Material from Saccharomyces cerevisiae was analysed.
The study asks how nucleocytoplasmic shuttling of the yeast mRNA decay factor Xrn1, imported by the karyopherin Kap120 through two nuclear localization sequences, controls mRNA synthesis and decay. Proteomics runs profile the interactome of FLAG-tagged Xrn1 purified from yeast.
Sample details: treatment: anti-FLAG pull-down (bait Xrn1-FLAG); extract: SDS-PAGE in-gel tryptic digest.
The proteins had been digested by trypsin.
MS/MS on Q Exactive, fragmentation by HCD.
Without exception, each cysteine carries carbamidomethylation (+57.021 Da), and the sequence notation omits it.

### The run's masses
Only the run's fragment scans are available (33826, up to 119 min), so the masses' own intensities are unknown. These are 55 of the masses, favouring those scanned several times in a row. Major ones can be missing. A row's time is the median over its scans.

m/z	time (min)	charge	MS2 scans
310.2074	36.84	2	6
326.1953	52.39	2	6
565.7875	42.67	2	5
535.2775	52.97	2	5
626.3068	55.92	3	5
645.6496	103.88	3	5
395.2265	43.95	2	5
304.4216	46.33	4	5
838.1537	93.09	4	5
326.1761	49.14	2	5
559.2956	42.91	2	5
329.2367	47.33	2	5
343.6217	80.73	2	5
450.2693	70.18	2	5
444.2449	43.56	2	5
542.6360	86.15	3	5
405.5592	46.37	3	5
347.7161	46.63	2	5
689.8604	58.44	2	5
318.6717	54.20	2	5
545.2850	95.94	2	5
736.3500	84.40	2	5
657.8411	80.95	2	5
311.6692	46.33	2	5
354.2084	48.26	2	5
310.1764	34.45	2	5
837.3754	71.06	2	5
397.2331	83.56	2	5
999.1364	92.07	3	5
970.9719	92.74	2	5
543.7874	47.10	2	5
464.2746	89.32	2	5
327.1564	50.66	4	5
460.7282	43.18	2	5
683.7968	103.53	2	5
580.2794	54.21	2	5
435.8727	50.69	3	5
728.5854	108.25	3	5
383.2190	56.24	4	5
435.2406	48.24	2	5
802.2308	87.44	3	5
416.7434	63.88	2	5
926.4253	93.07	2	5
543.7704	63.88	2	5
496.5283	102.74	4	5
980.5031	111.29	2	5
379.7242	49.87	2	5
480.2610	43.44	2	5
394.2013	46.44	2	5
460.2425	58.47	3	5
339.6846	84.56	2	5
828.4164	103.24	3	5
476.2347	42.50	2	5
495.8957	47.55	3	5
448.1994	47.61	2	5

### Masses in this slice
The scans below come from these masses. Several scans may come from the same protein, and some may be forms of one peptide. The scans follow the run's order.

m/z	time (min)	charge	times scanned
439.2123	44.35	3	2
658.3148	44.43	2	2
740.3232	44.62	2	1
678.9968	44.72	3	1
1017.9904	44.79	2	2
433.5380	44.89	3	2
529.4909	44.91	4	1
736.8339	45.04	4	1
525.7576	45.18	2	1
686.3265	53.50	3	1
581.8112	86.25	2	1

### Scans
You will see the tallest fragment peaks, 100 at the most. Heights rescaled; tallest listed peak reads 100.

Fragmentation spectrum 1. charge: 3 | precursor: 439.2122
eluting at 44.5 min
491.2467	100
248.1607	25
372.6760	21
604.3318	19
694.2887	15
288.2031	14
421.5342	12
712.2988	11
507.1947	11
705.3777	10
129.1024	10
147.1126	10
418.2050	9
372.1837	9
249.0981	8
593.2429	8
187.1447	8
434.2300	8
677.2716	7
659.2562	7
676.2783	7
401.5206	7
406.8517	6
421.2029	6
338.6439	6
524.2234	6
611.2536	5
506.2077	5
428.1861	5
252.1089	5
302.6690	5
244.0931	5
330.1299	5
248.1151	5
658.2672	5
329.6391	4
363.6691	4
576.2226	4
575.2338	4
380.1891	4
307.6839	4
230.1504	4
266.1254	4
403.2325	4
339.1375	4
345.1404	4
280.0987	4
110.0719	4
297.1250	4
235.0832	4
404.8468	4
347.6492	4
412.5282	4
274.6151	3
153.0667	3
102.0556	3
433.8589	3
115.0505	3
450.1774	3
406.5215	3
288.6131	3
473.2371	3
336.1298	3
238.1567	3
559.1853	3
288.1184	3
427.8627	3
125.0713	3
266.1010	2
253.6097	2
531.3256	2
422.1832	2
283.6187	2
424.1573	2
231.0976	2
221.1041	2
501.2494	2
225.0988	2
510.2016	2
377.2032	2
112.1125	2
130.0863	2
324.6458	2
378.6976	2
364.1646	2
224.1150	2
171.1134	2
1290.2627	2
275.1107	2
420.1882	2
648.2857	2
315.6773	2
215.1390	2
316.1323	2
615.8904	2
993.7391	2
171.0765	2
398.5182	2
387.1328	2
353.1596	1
Top hit: QHSNGSTIGGETK
Confidence: 0.99
Protein: 5'-3' exoribonuclease 1 (XRN1, P22147)
Matched peaks: 147.1126 = y1, 248.1607 = y2, 377.2032 = y3, 434.2300 = y4, 491.2467 = y5, 604.3318 = y6, 302.6690 = y6^2, 705.3777 = y7, 266.1254 = b2, 353.1596 = b3, 524.2234 = b5, 611.2536 = b6, 712.2988 = b7, 129.1024 = y1-H2O, 130.0863 = y1-NH3, 230.1504 = y2-H2O, 473.2371 = y5-H2O, 248.1151 = b2-H2O, 249.0981 = b2-NH3, 336.1298 = b3-NH3, 450.1774 = b4-NH3, 225.0988 = b4-H2O^2, 506.2077 = b5-H2O, 507.1947 = b5-NH3, 253.6097 = b5-H2O^2, 593.2429 = b6-H2O, 297.1250 = b6-H2O^2, 694.2887 = b7-H2O, 347.6492 = b7-H2O^2, 115.0505 = int. GG, 171.1134 = int. IG, 187.1447 = int. TI-CO, 215.1390 = int. TI, 231.0976 = int. ET, 244.0931 = int. GGE, 288.1184 = int. GET, 345.1404 = int. GGET, 102.0556 = imm. E, 110.0719 = imm. H

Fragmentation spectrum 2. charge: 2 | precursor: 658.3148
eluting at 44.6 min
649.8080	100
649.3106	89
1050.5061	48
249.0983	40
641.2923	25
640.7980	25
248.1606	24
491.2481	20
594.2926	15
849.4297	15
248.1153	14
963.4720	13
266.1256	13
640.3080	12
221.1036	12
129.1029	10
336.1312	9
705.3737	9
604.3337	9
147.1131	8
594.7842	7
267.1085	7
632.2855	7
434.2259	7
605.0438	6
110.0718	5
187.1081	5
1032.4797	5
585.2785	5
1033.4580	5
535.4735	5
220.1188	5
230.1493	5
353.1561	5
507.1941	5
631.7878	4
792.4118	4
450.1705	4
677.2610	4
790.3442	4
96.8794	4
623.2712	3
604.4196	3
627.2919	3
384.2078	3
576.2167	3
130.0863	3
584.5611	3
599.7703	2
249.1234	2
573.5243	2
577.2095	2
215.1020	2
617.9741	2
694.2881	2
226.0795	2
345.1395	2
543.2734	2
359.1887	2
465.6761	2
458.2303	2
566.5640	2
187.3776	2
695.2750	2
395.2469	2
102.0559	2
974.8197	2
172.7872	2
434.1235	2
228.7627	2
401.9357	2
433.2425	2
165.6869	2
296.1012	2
The same neutral mass as scan 1, at another charge and at about the same time. Shared peaks include that scan's b2, b3, y1, y2, y4, y5, y6 and y7.
Top hit: QHSNGSTIGGETK
Confidence: 0.99
Protein: 5'-3' exoribonuclease 1 (XRN1, P22147)
Matched peaks: 147.1131 = y1, 248.1606 = y2, 434.2259 = y4, 491.2481 = y5, 604.3337 = y6, 705.3737 = y7, 792.4118 = y8, 849.4297 = y9, 963.4720 = y10, 1050.5061 = y11, 594.2926 = y12^2, 266.1256 = b2, 353.1561 = b3, 129.1029 = y1-H2O, 130.0863 = y1-NH3, 230.1493 = y2-H2O, 359.1887 = y3-H2O, 585.2785 = y12-H2O^2, 248.1153 = b2-H2O, 249.0983 = b2-NH3, 336.1312 = b3-NH3, 450.1705 = b4-NH3, 507.1941 = b5-NH3, 694.2881 = b7-H2O, 695.2750 = b7-NH3, 649.3106 = precursor-H2O^2, 649.8080 = precursor-NH3^2, 345.1395 = int. GGET, 102.0559 = imm. E, 110.0718 = imm. H

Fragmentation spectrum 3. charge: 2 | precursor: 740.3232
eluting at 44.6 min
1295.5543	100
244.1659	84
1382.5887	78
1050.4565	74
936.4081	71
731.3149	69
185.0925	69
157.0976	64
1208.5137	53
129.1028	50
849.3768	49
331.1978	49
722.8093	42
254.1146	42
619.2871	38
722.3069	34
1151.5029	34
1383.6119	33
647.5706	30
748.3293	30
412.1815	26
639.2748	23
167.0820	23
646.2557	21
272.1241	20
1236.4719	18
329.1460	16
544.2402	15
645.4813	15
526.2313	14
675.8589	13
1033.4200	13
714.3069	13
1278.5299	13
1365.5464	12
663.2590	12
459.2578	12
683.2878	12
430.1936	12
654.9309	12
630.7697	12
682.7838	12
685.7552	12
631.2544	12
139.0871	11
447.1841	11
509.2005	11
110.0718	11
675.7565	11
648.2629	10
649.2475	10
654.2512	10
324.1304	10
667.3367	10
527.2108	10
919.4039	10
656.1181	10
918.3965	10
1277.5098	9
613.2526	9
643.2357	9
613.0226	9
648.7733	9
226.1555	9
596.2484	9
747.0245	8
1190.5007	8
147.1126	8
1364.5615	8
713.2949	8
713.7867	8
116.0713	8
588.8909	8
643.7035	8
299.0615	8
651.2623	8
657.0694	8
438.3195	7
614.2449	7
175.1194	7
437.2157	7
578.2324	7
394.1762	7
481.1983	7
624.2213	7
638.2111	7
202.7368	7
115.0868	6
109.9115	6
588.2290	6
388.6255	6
Top hit: PSSGTNSTECQSPK
Confidence: 0.99
Protein: 5'-3' exoribonuclease 1 (XRN1, P22147)
Matched peaks: 147.1126 = y1, 244.1659 = y2, 331.1978 = y3, 459.2578 = y4, 619.2871 = y5, 748.3293 = y6, 849.3768 = y7, 936.4081 = y8, 1050.4565 = y9, 1151.5029 = y10, 1208.5137 = y11, 1295.5543 = y12, 1382.5887 = y13, 185.0925 = b2, 272.1241 = b3, 329.1460 = b4, 430.1936 = b5, 544.2402 = b6, 1236.4719 = b12, 129.1028 = y1-H2O, 226.1555 = y2-H2O, 918.3965 = y8-H2O, 1033.4200 = y9-NH3, 1190.5007 = y11-H2O, 596.2484 = y11-NH3^2, 1278.5299 = y12-NH3, 639.2748 = y12-H2O^2, 683.2878 = y13-NH3^2, 167.0820 = b2-H2O, 254.1146 = b3-H2O, 412.1815 = b5-H2O, 526.2313 = b6-H2O, 527.2108 = b6-NH3, 613.2526 = b7-H2O, 614.2449 = b7-NH3, 714.3069 = b8-H2O, 157.0976 = a2, 731.3149 = precursor-H2O^2, 919.4039 = y8-H2O M+1

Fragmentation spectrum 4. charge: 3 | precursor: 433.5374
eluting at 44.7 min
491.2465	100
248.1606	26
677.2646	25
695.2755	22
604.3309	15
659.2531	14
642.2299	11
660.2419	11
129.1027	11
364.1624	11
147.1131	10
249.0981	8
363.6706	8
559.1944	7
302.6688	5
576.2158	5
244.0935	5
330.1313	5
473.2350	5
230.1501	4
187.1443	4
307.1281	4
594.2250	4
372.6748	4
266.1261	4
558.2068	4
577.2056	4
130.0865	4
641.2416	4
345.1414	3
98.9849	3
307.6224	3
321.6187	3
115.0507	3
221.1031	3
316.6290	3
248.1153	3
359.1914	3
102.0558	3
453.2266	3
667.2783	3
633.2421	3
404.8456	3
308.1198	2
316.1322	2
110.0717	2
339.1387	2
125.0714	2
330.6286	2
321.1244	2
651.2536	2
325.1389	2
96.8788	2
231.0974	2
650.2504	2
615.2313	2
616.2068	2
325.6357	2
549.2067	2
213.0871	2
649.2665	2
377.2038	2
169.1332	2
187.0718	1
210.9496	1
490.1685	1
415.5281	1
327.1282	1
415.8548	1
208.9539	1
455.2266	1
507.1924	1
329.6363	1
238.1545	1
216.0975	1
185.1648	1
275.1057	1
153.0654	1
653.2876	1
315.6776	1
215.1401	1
Relative to scan 1, the neutral mass is about 17.02 Da lighter. The peaks in common include scan 1's y1, y2, y3, y5, y6 and y6^2. Moved by the same mass: that scan's b2 to 249.0981, b5 to 507.1924, b6 to 594.2250, b7 to 695.2755.
Top hit: [Gln->pyro-Glu]-QHSNGSTIGGETK
Confidence: 0.99
Protein: 5'-3' exoribonuclease 1 (XRN1, P22147)
Matched peaks: 147.1131 = y1, 248.1606 = y2, 377.2038 = y3, 491.2465 = y5, 604.3309 = y6, 302.6688 = y6^2, 249.0981 = b2, 507.1924 = b5, 594.2250 = b6, 695.2755 = b7, 129.1027 = y1-H2O, 130.0865 = y1-NH3, 230.1501 = y2-H2O, 359.1914 = y3-H2O, 473.2350 = y5-H2O, 490.1685 = b5-NH3, 576.2158 = b6-H2O, 577.2056 = b6-NH3, 677.2646 = b7-H2O, 339.1387 = b7-H2O^2, 221.1031 = a2, 667.2783 = a7, 115.0507 = int. GG, 187.0718 = int. GE, 187.1443 = int. TI-CO, 213.0871 = int. ET-H2O, 215.1401 = int. TI, 231.0974 = int. ET, 244.0935 = int. GGE, 345.1414 = int. GGET, 102.0558 = imm. E, 110.0717 = imm. H

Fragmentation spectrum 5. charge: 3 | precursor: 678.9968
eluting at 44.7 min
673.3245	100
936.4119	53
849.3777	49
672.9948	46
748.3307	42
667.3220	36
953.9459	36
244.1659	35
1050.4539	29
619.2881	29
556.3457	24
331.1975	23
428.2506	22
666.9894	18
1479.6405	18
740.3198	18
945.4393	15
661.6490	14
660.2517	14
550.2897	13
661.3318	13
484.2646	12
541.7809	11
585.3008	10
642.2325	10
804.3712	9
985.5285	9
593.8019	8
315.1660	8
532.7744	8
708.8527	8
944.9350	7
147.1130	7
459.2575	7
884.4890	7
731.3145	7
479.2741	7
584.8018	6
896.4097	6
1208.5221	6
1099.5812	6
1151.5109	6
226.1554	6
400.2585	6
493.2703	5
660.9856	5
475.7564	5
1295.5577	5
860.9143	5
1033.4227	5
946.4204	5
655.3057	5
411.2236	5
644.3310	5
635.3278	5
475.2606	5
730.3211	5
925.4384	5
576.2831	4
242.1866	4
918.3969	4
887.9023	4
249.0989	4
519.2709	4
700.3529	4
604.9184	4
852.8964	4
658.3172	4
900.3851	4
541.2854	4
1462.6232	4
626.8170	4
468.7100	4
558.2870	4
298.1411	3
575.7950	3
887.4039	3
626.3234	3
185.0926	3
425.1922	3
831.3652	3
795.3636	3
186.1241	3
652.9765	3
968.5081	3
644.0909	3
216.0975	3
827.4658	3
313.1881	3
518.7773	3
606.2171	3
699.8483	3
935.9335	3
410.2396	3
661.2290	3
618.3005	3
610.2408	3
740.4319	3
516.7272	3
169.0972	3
Compared with scan 3, the neutral mass is about 555.34 Da heavier. The peaks in common include that scan's y5, y6, y7, y8, y9, y10, y11 and y12. Moved by the same mass: scan 3's b2 to 740.4319 (b7 here), b3 to 827.4658 (b8 here), b4 to 884.4890 (b9 here), b5 to 985.5285 (b10 here), b6 to 1099.5812 (b11 here).
Top hit: KGEIKPSSGTNSTECQSPK
Confidence: 0.99
Protein: 5'-3' exoribonuclease 1 (XRN1, P22147)
Matched peaks: 147.1130 = y1, 244.1659 = y2, 331.1975 = y3, 459.2575 = y4, 619.2881 = y5, 748.3307 = y6, 849.3777 = y7, 425.1922 = y7^2, 936.4119 = y8, 468.7100 = y8^2, 1050.4539 = y9, 1151.5109 = y10, 1208.5221 = y11, 1295.5577 = y12, 1479.6405 = y14, 740.3198 = y14^2, 804.3712 = y15^2, 860.9143 = y16^2, 925.4384 = y17^2, 953.9459 = y18^2, 186.1241 = b2, 315.1660 = b3, 428.2506 = b4, 556.3457 = b5, 740.4319 = b7, 827.4658 = b8, 884.4890 = b9, 985.5285 = b10, 493.2703 = b10^2, 1099.5812 = b11, 550.2897 = b11^2, 593.8019 = b12^2, 644.3310 = b13^2, 708.8527 = b14^2, 852.8964 = b16^2, 896.4097 = b17^2, 944.9350 = b18^2, 226.1554 = y2-H2O, 313.1881 = y3-H2O, 730.3211 = y6-H2O, 831.3652 = y7-H2O, 918.3969 = y8-H2O, 1033.4227 = y9-NH3, 516.7272 = y9-H2O^2, 1462.6232 = y14-NH3, 795.3636 = y15-H2O^2, 945.4393 = y18-NH3^2, 169.0972 = b2-NH3, 298.1411 = b3-NH3, 410.2396 = b4-H2O, 411.2236 = b4-NH3, 968.5081 = b10-NH3, 484.2646 = b10-H2O^2, 541.2854 = b11-H2O^2, 541.7809 = b11-NH3^2, 584.8018 = b12-H2O^2, 635.3278 = b13-H2O^2, 699.8483 = b14-H2O^2, 887.4039 = b17-H2O^2, 887.9023 = b17-NH3^2, 935.9335 = b18-H2O^2, 400.2585 = a4, 672.9948 = precursor-H2O^3, 673.3245 = precursor-NH3^3, 185.0926 = int. PS, 216.0975 = int. TN, 242.1866 = int. IK, 700.3529 = b14-H2O^2 M+1

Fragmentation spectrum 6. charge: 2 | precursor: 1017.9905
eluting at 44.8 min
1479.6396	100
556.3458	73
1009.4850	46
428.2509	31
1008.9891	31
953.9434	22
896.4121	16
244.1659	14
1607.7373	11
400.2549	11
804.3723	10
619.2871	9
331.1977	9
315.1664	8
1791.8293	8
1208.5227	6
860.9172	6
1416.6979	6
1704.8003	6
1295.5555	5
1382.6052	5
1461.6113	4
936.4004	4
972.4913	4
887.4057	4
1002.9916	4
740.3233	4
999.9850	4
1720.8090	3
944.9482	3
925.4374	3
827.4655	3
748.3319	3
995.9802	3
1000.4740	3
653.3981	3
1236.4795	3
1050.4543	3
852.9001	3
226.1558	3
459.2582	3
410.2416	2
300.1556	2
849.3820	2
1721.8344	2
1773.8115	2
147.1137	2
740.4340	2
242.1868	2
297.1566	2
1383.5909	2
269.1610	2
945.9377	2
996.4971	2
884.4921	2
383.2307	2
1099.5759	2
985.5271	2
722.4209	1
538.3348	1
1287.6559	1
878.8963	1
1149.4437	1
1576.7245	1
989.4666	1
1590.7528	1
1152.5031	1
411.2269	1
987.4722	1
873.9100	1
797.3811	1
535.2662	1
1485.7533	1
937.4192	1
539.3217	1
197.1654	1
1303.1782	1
The same neutral mass as scan 5, at another charge and at about the same time. Shared peaks include scan 5's y11, y12, y14, y14^2, y15^2, y16^2, y17^2 and y18^2.
Top hit: KGEIKPSSGTNSTECQSPK
Confidence: 0.99
Protein: 5'-3' exoribonuclease 1 (XRN1, P22147)
Matched peaks: 147.1137 = y1, 244.1659 = y2, 331.1977 = y3, 459.2582 = y4, 619.2871 = y5, 748.3319 = y6, 849.3820 = y7, 936.4004 = y8, 1050.4543 = y9, 1208.5227 = y11, 1295.5555 = y12, 1382.6052 = y13, 1479.6396 = y14, 740.3233 = y14^2, 1607.7373 = y15, 804.3723 = y15^2, 1720.8090 = y16, 860.9172 = y16^2, 925.4374 = y17^2, 953.9434 = y18^2, 315.1664 = b3, 428.2509 = b4, 556.3458 = b5, 653.3981 = b6, 740.4340 = b7, 827.4655 = b8, 884.4921 = b9, 985.5271 = b10, 1099.5759 = b11, 1287.6559 = b13, 1416.6979 = b14, 1576.7245 = b15, 1704.8003 = b16, 852.9001 = b16^2, 1791.8293 = b17, 896.4121 = b17^2, 944.9482 = b18^2, 226.1558 = y2-H2O, 1461.6113 = y14-H2O, 297.1566 = b3-H2O, 410.2416 = b4-H2O, 411.2269 = b4-NH3, 538.3348 = b5-H2O, 539.3217 = b5-NH3, 722.4209 = b7-H2O, 1773.8115 = b17-H2O, 887.4057 = b17-H2O^2, 400.2549 = a4, 1008.9891 = precursor-H2O^2, 1009.4850 = precursor-NH3^2, 242.1868 = int. IK, 300.1556 = int. GEI

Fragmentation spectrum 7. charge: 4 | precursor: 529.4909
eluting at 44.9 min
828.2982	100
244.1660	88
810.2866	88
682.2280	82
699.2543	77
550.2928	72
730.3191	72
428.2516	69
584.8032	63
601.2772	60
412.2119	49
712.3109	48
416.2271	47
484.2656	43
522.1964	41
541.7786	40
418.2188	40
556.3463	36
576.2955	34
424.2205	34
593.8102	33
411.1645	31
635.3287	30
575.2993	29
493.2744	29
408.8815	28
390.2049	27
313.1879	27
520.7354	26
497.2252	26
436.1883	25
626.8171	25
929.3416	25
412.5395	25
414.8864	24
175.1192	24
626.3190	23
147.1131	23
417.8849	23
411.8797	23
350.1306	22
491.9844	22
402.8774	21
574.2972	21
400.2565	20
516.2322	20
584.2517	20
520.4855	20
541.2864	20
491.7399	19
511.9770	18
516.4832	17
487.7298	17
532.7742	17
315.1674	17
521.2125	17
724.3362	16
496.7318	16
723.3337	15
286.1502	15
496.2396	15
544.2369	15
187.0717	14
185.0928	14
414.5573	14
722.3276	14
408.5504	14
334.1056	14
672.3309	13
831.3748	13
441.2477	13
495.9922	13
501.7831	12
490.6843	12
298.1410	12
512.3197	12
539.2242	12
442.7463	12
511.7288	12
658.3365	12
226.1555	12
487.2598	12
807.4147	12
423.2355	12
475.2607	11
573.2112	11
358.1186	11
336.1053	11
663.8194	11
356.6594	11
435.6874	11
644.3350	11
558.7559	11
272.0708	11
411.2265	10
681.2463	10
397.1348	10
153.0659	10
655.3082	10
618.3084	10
Against scan 5, the neutral mass is about 79.97 Da heavier. Recurring here: scan 5's b4, b5, b10^2, b11^2, b12^2, b13^2, y1 and y2. Shifted by that mass: scan 5's y3 to 411.1645, y4 to 539.2242, y5 to 699.2543, y6 to 828.2982, y7 to 929.3416.
Top hit: KGEIKPSSGTNSTECQS[Phospho]PK
Confidence: 0.98
Protein: 5'-3' exoribonuclease 1 (XRN1, P22147)
Matched peaks: 147.1131 = y1, 244.1660 = y2, 411.1645 = y3, 539.2242 = y4, 699.2543 = y5, 350.1306 = y5^2, 828.2982 = y6, 929.3416 = y7, 315.1674 = b3, 428.2516 = b4, 556.3463 = b5, 442.7463 = b9^2, 493.2744 = b10^2, 550.2928 = b11^2, 593.8102 = b12^2, 644.3350 = b13^2, 226.1555 = y2-H2O, 313.1879 = y3-H3PO4, 441.2477 = y4-H3PO4, 521.2125 = y4-H2O, 522.1964 = y4-NH3, 601.2772 = y5-H3PO4, 681.2463 = y5-H2O, 682.2280 = y5-NH3, 730.3191 = y6-H3PO4, 810.2866 = y6-H2O, 831.3748 = y7-H3PO4, 298.1410 = b3-NH3, 411.2265 = b4-NH3, 484.2656 = b10-H2O^2, 541.2864 = b11-H2O^2, 541.7786 = b11-NH3^2, 584.8032 = b12-H2O^2, 635.3287 = b13-H2O^2, 400.2565 = a4, 185.0928 = int. PS, 187.0717 = int. GE, 544.2369 = int. PSSGTN

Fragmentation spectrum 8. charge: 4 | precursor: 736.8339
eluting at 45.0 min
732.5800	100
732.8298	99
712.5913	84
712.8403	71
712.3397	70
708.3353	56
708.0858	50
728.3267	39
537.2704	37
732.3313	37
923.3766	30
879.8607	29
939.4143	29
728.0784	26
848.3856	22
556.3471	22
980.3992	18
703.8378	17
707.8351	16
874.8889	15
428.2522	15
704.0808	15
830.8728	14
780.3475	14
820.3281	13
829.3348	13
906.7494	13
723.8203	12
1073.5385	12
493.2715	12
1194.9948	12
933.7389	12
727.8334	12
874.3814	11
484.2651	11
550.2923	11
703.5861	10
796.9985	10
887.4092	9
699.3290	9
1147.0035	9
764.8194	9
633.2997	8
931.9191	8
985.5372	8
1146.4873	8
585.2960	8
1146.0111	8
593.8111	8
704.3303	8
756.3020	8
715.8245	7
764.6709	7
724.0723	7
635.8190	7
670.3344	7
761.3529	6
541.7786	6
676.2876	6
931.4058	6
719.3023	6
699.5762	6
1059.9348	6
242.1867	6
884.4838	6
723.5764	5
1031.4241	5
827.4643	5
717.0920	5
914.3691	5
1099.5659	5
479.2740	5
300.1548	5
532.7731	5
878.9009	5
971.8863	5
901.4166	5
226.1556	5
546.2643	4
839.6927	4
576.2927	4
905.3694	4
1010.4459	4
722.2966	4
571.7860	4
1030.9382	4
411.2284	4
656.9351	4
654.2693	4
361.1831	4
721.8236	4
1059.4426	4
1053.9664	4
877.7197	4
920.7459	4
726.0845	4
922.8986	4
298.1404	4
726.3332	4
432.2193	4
Compared with scan 7, this peptide measures about 829.37 Da heavier. Shared peaks include scan 7's b4, b5, b10^2, b11^2 and b12^2. Moved by the same mass, divided by the ion's charge: scan 7's y2 to 1073.5385 (y10 here), y5^2 to 764.8194 (y13^2 here).
Top hit: KGEIKPSSGTNSTECQS[Phospho]PKSQSNAADR
Confidence: 0.98
Protein: 5'-3' exoribonuclease 1 (XRN1, P22147)
Matched peaks: 361.1831 = y3, 432.2193 = y4, 546.2643 = y5, 633.2997 = y6, 761.3529 = y7, 848.3856 = y8, 1073.5385 = y10, 537.2704 = y10^2, 764.8194 = y13^2, 829.3348 = y14^2, 879.8607 = y15^2, 923.3766 = y16^2, 980.3992 = y17^2, 1030.9382 = y18^2, 1059.4426 = y19^2, 1194.9948 = y22^2, 796.9985 = y22^3, 839.6927 = y23^3, 939.4143 = y26^3, 428.2522 = b4, 556.3471 = b5, 827.4643 = b8, 884.4838 = b9, 985.5372 = b10, 493.2715 = b10^2, 1099.5659 = b11, 550.2923 = b11^2, 593.8111 = b12^2, 571.7860 = y11-H3PO4^2, 676.2876 = y12-NH3^2, 715.8245 = y13-H3PO4^2, 756.3020 = y13-NH3^2, 820.3281 = y14-H2O^2, 830.8728 = y15-H3PO4^2, 874.3814 = y16-H3PO4^2, 914.3691 = y16-H2O^2, 931.4058 = y17-H3PO4^2, 971.8863 = y17-NH3^2, 1010.4459 = y19-H3PO4^2, 1053.9664 = y20-H3PO4^2, 1146.0111 = y22-H3PO4^2, 298.1404 = b3-NH3, 411.2284 = b4-NH3, 484.2651 = b10-H2O^2, 541.7786 = b11-NH3^2, 585.2960 = b12-NH3^2, 635.8190 = b13-NH3^2, 780.3475 = b15-NH3^2, 887.4092 = b17-H3PO4^2, 712.3397 = precursor-H3PO4^4, 732.3313 = precursor-H2O^4, 732.5800 = precursor-NH3^4, 226.1556 = int. KP, 242.1867 = int. IK, 300.1548 = int. GEI, 712.5913 = precursor-H3PO4^4 M+1, 712.8403 = precursor-H3PO4^4 M+2, 732.8298 = precursor-NH3^4 M+1, 874.8889 = y16-H3PO4^2 M+1

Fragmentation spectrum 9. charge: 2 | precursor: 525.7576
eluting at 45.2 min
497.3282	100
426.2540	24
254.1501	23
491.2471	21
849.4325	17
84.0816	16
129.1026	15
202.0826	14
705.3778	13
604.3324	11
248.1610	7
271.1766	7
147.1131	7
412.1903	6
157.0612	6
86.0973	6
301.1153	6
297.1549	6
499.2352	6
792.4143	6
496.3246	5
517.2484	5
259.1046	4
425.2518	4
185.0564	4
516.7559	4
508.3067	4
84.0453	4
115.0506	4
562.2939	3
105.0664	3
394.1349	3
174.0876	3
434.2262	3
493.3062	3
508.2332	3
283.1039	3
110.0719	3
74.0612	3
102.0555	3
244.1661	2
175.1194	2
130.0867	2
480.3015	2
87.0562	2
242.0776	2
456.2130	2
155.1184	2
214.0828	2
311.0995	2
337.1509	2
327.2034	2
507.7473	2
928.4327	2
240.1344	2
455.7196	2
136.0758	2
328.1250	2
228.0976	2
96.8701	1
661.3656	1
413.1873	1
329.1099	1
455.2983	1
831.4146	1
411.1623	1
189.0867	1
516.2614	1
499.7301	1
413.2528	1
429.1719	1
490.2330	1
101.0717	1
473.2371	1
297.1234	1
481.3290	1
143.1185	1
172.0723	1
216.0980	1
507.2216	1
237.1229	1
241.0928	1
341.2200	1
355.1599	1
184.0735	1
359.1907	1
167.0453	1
Compared with scan 1, this peptide measures about 265.11 Da lighter. Shared peaks include scan 1's y1, y2, y4, y5, y6 and y7. Moved by the same mass: scan 1's b5 to 259.1046 (b3 here).
Top hit: SNGSTIGGETK
Confidence: 0.99
Protein: 5'-3' exoribonuclease 1 (XRN1, P22147)
Matched peaks: 147.1131 = y1, 248.1610 = y2, 434.2262 = y4, 491.2471 = y5, 604.3324 = y6, 705.3778 = y7, 792.4143 = y8, 849.4325 = y9, 202.0826 = b2, 259.1046 = b3, 129.1026 = y1-H2O, 130.0867 = y1-NH3, 359.1907 = y3-H2O, 473.2371 = y5-H2O, 237.1229 = y5-H2O^2, 831.4146 = y9-H2O, 184.0735 = b2-H2O, 185.0564 = b2-NH3, 241.0928 = b3-H2O, 242.0776 = b3-NH3, 328.1250 = b4-H2O, 329.1099 = b4-NH3, 429.1719 = b5-H2O, 174.0876 = a2, 516.7559 = precursor-H2O^2, 517.2484 = precursor-NH3^2, 74.0612 = imm. T, 84.0453 = imm. E-H2O, 84.0816 = imm. K-NH3, 86.0973 = imm. L/I, 87.0562 = imm. N, 102.0555 = imm. E

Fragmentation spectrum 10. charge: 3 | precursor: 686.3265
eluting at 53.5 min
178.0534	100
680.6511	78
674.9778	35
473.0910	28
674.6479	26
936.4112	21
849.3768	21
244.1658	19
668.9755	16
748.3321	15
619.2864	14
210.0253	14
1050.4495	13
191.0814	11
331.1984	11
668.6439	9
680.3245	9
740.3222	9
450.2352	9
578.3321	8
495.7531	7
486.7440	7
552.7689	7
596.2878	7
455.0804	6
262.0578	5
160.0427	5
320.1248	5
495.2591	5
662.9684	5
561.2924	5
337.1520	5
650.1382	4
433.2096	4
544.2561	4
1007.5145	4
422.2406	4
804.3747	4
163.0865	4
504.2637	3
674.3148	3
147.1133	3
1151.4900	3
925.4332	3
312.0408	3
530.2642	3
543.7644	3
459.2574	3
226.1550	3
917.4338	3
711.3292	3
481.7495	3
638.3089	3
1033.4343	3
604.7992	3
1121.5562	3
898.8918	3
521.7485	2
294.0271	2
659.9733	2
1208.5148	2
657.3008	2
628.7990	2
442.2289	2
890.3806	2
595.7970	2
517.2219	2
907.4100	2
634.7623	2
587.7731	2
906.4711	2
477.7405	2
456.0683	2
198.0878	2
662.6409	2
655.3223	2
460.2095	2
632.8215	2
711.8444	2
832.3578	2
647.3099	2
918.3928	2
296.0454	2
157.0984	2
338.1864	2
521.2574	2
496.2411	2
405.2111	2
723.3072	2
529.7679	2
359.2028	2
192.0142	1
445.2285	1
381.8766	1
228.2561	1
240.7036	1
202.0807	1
Against scan 5, the neutral mass is about 21.99 Da heavier. Recurring here: that scan's y6, y7, y8, y9, y10, y11, y14^2 and y15^2. Moved by the same mass: scan 5's b3 to 337.1520, b4 to 450.2352, b5 to 578.3321, b9 to 906.4711, b10 to 1007.5145.
Top hit: KGEIKPSSGTNSTECQSPK and a sodium ion in place of a proton (+21.982 Da), position not fixed by the fragments
Confidence: 0.90
Protein: 5'-3' exoribonuclease 1 (XRN1, P22147)
Matched peaks: 147.1133 = y1, 244.1658 = y2, 331.1984 = y3, 459.2574 = y4, 619.2864 = y5, 748.3321 = y6, 849.3768 = y7, 936.4112 = y8, 1050.4495 = y9, 1151.4900 = y10, 1208.5148 = y11, 740.3222 = y14^2, 804.3747 = y15^2, 337.1520 = b3, 450.2352 = b4, 578.3321 = b5, 906.4711 = b9, 1007.5145 = b10, 504.2637 = b10^2, 1121.5562 = b11, 561.2924 = b11^2, 604.7992 = b12^2, 655.3223 = b13^2, 907.4100 = b17^2, 226.1550 = y2-H2O, 157.0984 = y3-H2O^2, 442.2289 = y4-NH3, 832.3578 = y7-NH3, 918.3928 = y8-H2O, 1033.4343 = y9-NH3, 517.2219 = y9-NH3^2, 320.1248 = b3-NH3, 433.2096 = b4-NH3, 445.2285 = b9-NH3^2, 495.2591 = b10-H2O^2, 495.7531 = b10-NH3^2, 552.7689 = b11-NH3^2, 595.7970 = b12-H2O^2, 596.2878 = b12-NH3^2, 711.3292 = b14-NH3^2, 898.8918 = b17-NH3^2, 422.2406 = a4, 680.3245 = precursor-H2O^3, 680.6511 = precursor-NH3^3, 202.0807 = int. NS

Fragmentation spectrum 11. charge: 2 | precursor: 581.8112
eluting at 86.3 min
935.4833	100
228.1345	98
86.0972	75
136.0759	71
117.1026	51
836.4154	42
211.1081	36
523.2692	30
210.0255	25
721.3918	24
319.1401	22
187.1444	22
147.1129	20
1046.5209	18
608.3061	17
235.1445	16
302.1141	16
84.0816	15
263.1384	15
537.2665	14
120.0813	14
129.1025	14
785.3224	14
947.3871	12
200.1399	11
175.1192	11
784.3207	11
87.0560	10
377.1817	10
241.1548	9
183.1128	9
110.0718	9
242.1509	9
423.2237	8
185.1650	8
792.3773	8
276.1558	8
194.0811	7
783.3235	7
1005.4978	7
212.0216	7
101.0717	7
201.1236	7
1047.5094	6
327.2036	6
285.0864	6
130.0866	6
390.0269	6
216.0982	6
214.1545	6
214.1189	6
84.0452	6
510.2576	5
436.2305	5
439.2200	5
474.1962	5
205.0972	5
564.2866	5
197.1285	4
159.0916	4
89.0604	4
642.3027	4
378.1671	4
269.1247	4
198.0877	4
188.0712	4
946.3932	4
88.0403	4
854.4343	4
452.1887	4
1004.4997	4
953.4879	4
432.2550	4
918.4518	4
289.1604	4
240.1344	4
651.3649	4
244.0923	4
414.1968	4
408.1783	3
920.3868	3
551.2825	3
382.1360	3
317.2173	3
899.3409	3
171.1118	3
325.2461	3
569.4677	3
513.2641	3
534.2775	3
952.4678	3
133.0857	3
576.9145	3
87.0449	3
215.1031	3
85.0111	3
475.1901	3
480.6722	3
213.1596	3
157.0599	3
Top hit: VQVDLANFEK
Confidence: 0.99
Protein: 5'-3' exoribonuclease 1 (XRN1, P22147)
Matched peaks: 147.1129 = y1, 276.1558 = y2, 423.2237 = y3, 537.2665 = y4, 608.3061 = y5, 721.3918 = y6, 836.4154 = y7, 935.4833 = y8, 228.1345 = b2, 327.2036 = b3, 129.1025 = y1-H2O, 130.0866 = y1-NH3, 918.4518 = y8-NH3, 1046.5209 = y9-NH3, 523.2692 = y9-H2O^2, 211.1081 = b2-NH3, 200.1399 = a2, 215.1031 = int. VD, 414.1968 = int. DLAN, 84.0452 = imm. E-H2O, 84.0816 = imm. K-NH3, 86.0972 = imm. L/I, 87.0560 = imm. N, 88.0403 = imm. D, 101.0717 = imm. Q, 120.0813 = imm. F

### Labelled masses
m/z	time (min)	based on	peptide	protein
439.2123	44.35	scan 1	QHSNGSTIGGETK	XRN1
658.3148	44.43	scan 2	QHSNGSTIGGETK	XRN1
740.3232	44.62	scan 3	PSSGTNSTECQSPK	XRN1
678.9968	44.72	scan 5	KGEIKPSSGTNSTECQSPK	XRN1
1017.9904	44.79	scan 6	KGEIKPSSGTNSTECQSPK	XRN1
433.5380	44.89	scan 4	[Gln->pyro-Glu]-QHSNGSTIGGETK	XRN1
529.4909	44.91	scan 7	KGEIKPSSGTNSTECQS[Phospho]PK	XRN1
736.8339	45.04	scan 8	KGEIKPSSGTNSTECQS[Phospho]PKSQSNAADR	XRN1
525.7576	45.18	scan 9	SNGSTIGGETK	XRN1
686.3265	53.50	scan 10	KGEIKPSSGTNSTECQSPK and a sodium ion in place of a proton (+21.982 Da), position not fixed by the fragments	XRN1
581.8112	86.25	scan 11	VQVDLANFEK	XRN1

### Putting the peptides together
- Scans 1, 2, 3, 4, 5, 6, 7, 8, 9, 10 and 11: 6 peptides of 5'-3' exoribonuclease 1 (XRN1, P22147). These scans cover residues 1333-1342, 1478-1490 and 1494-1520 of its 1528 residues.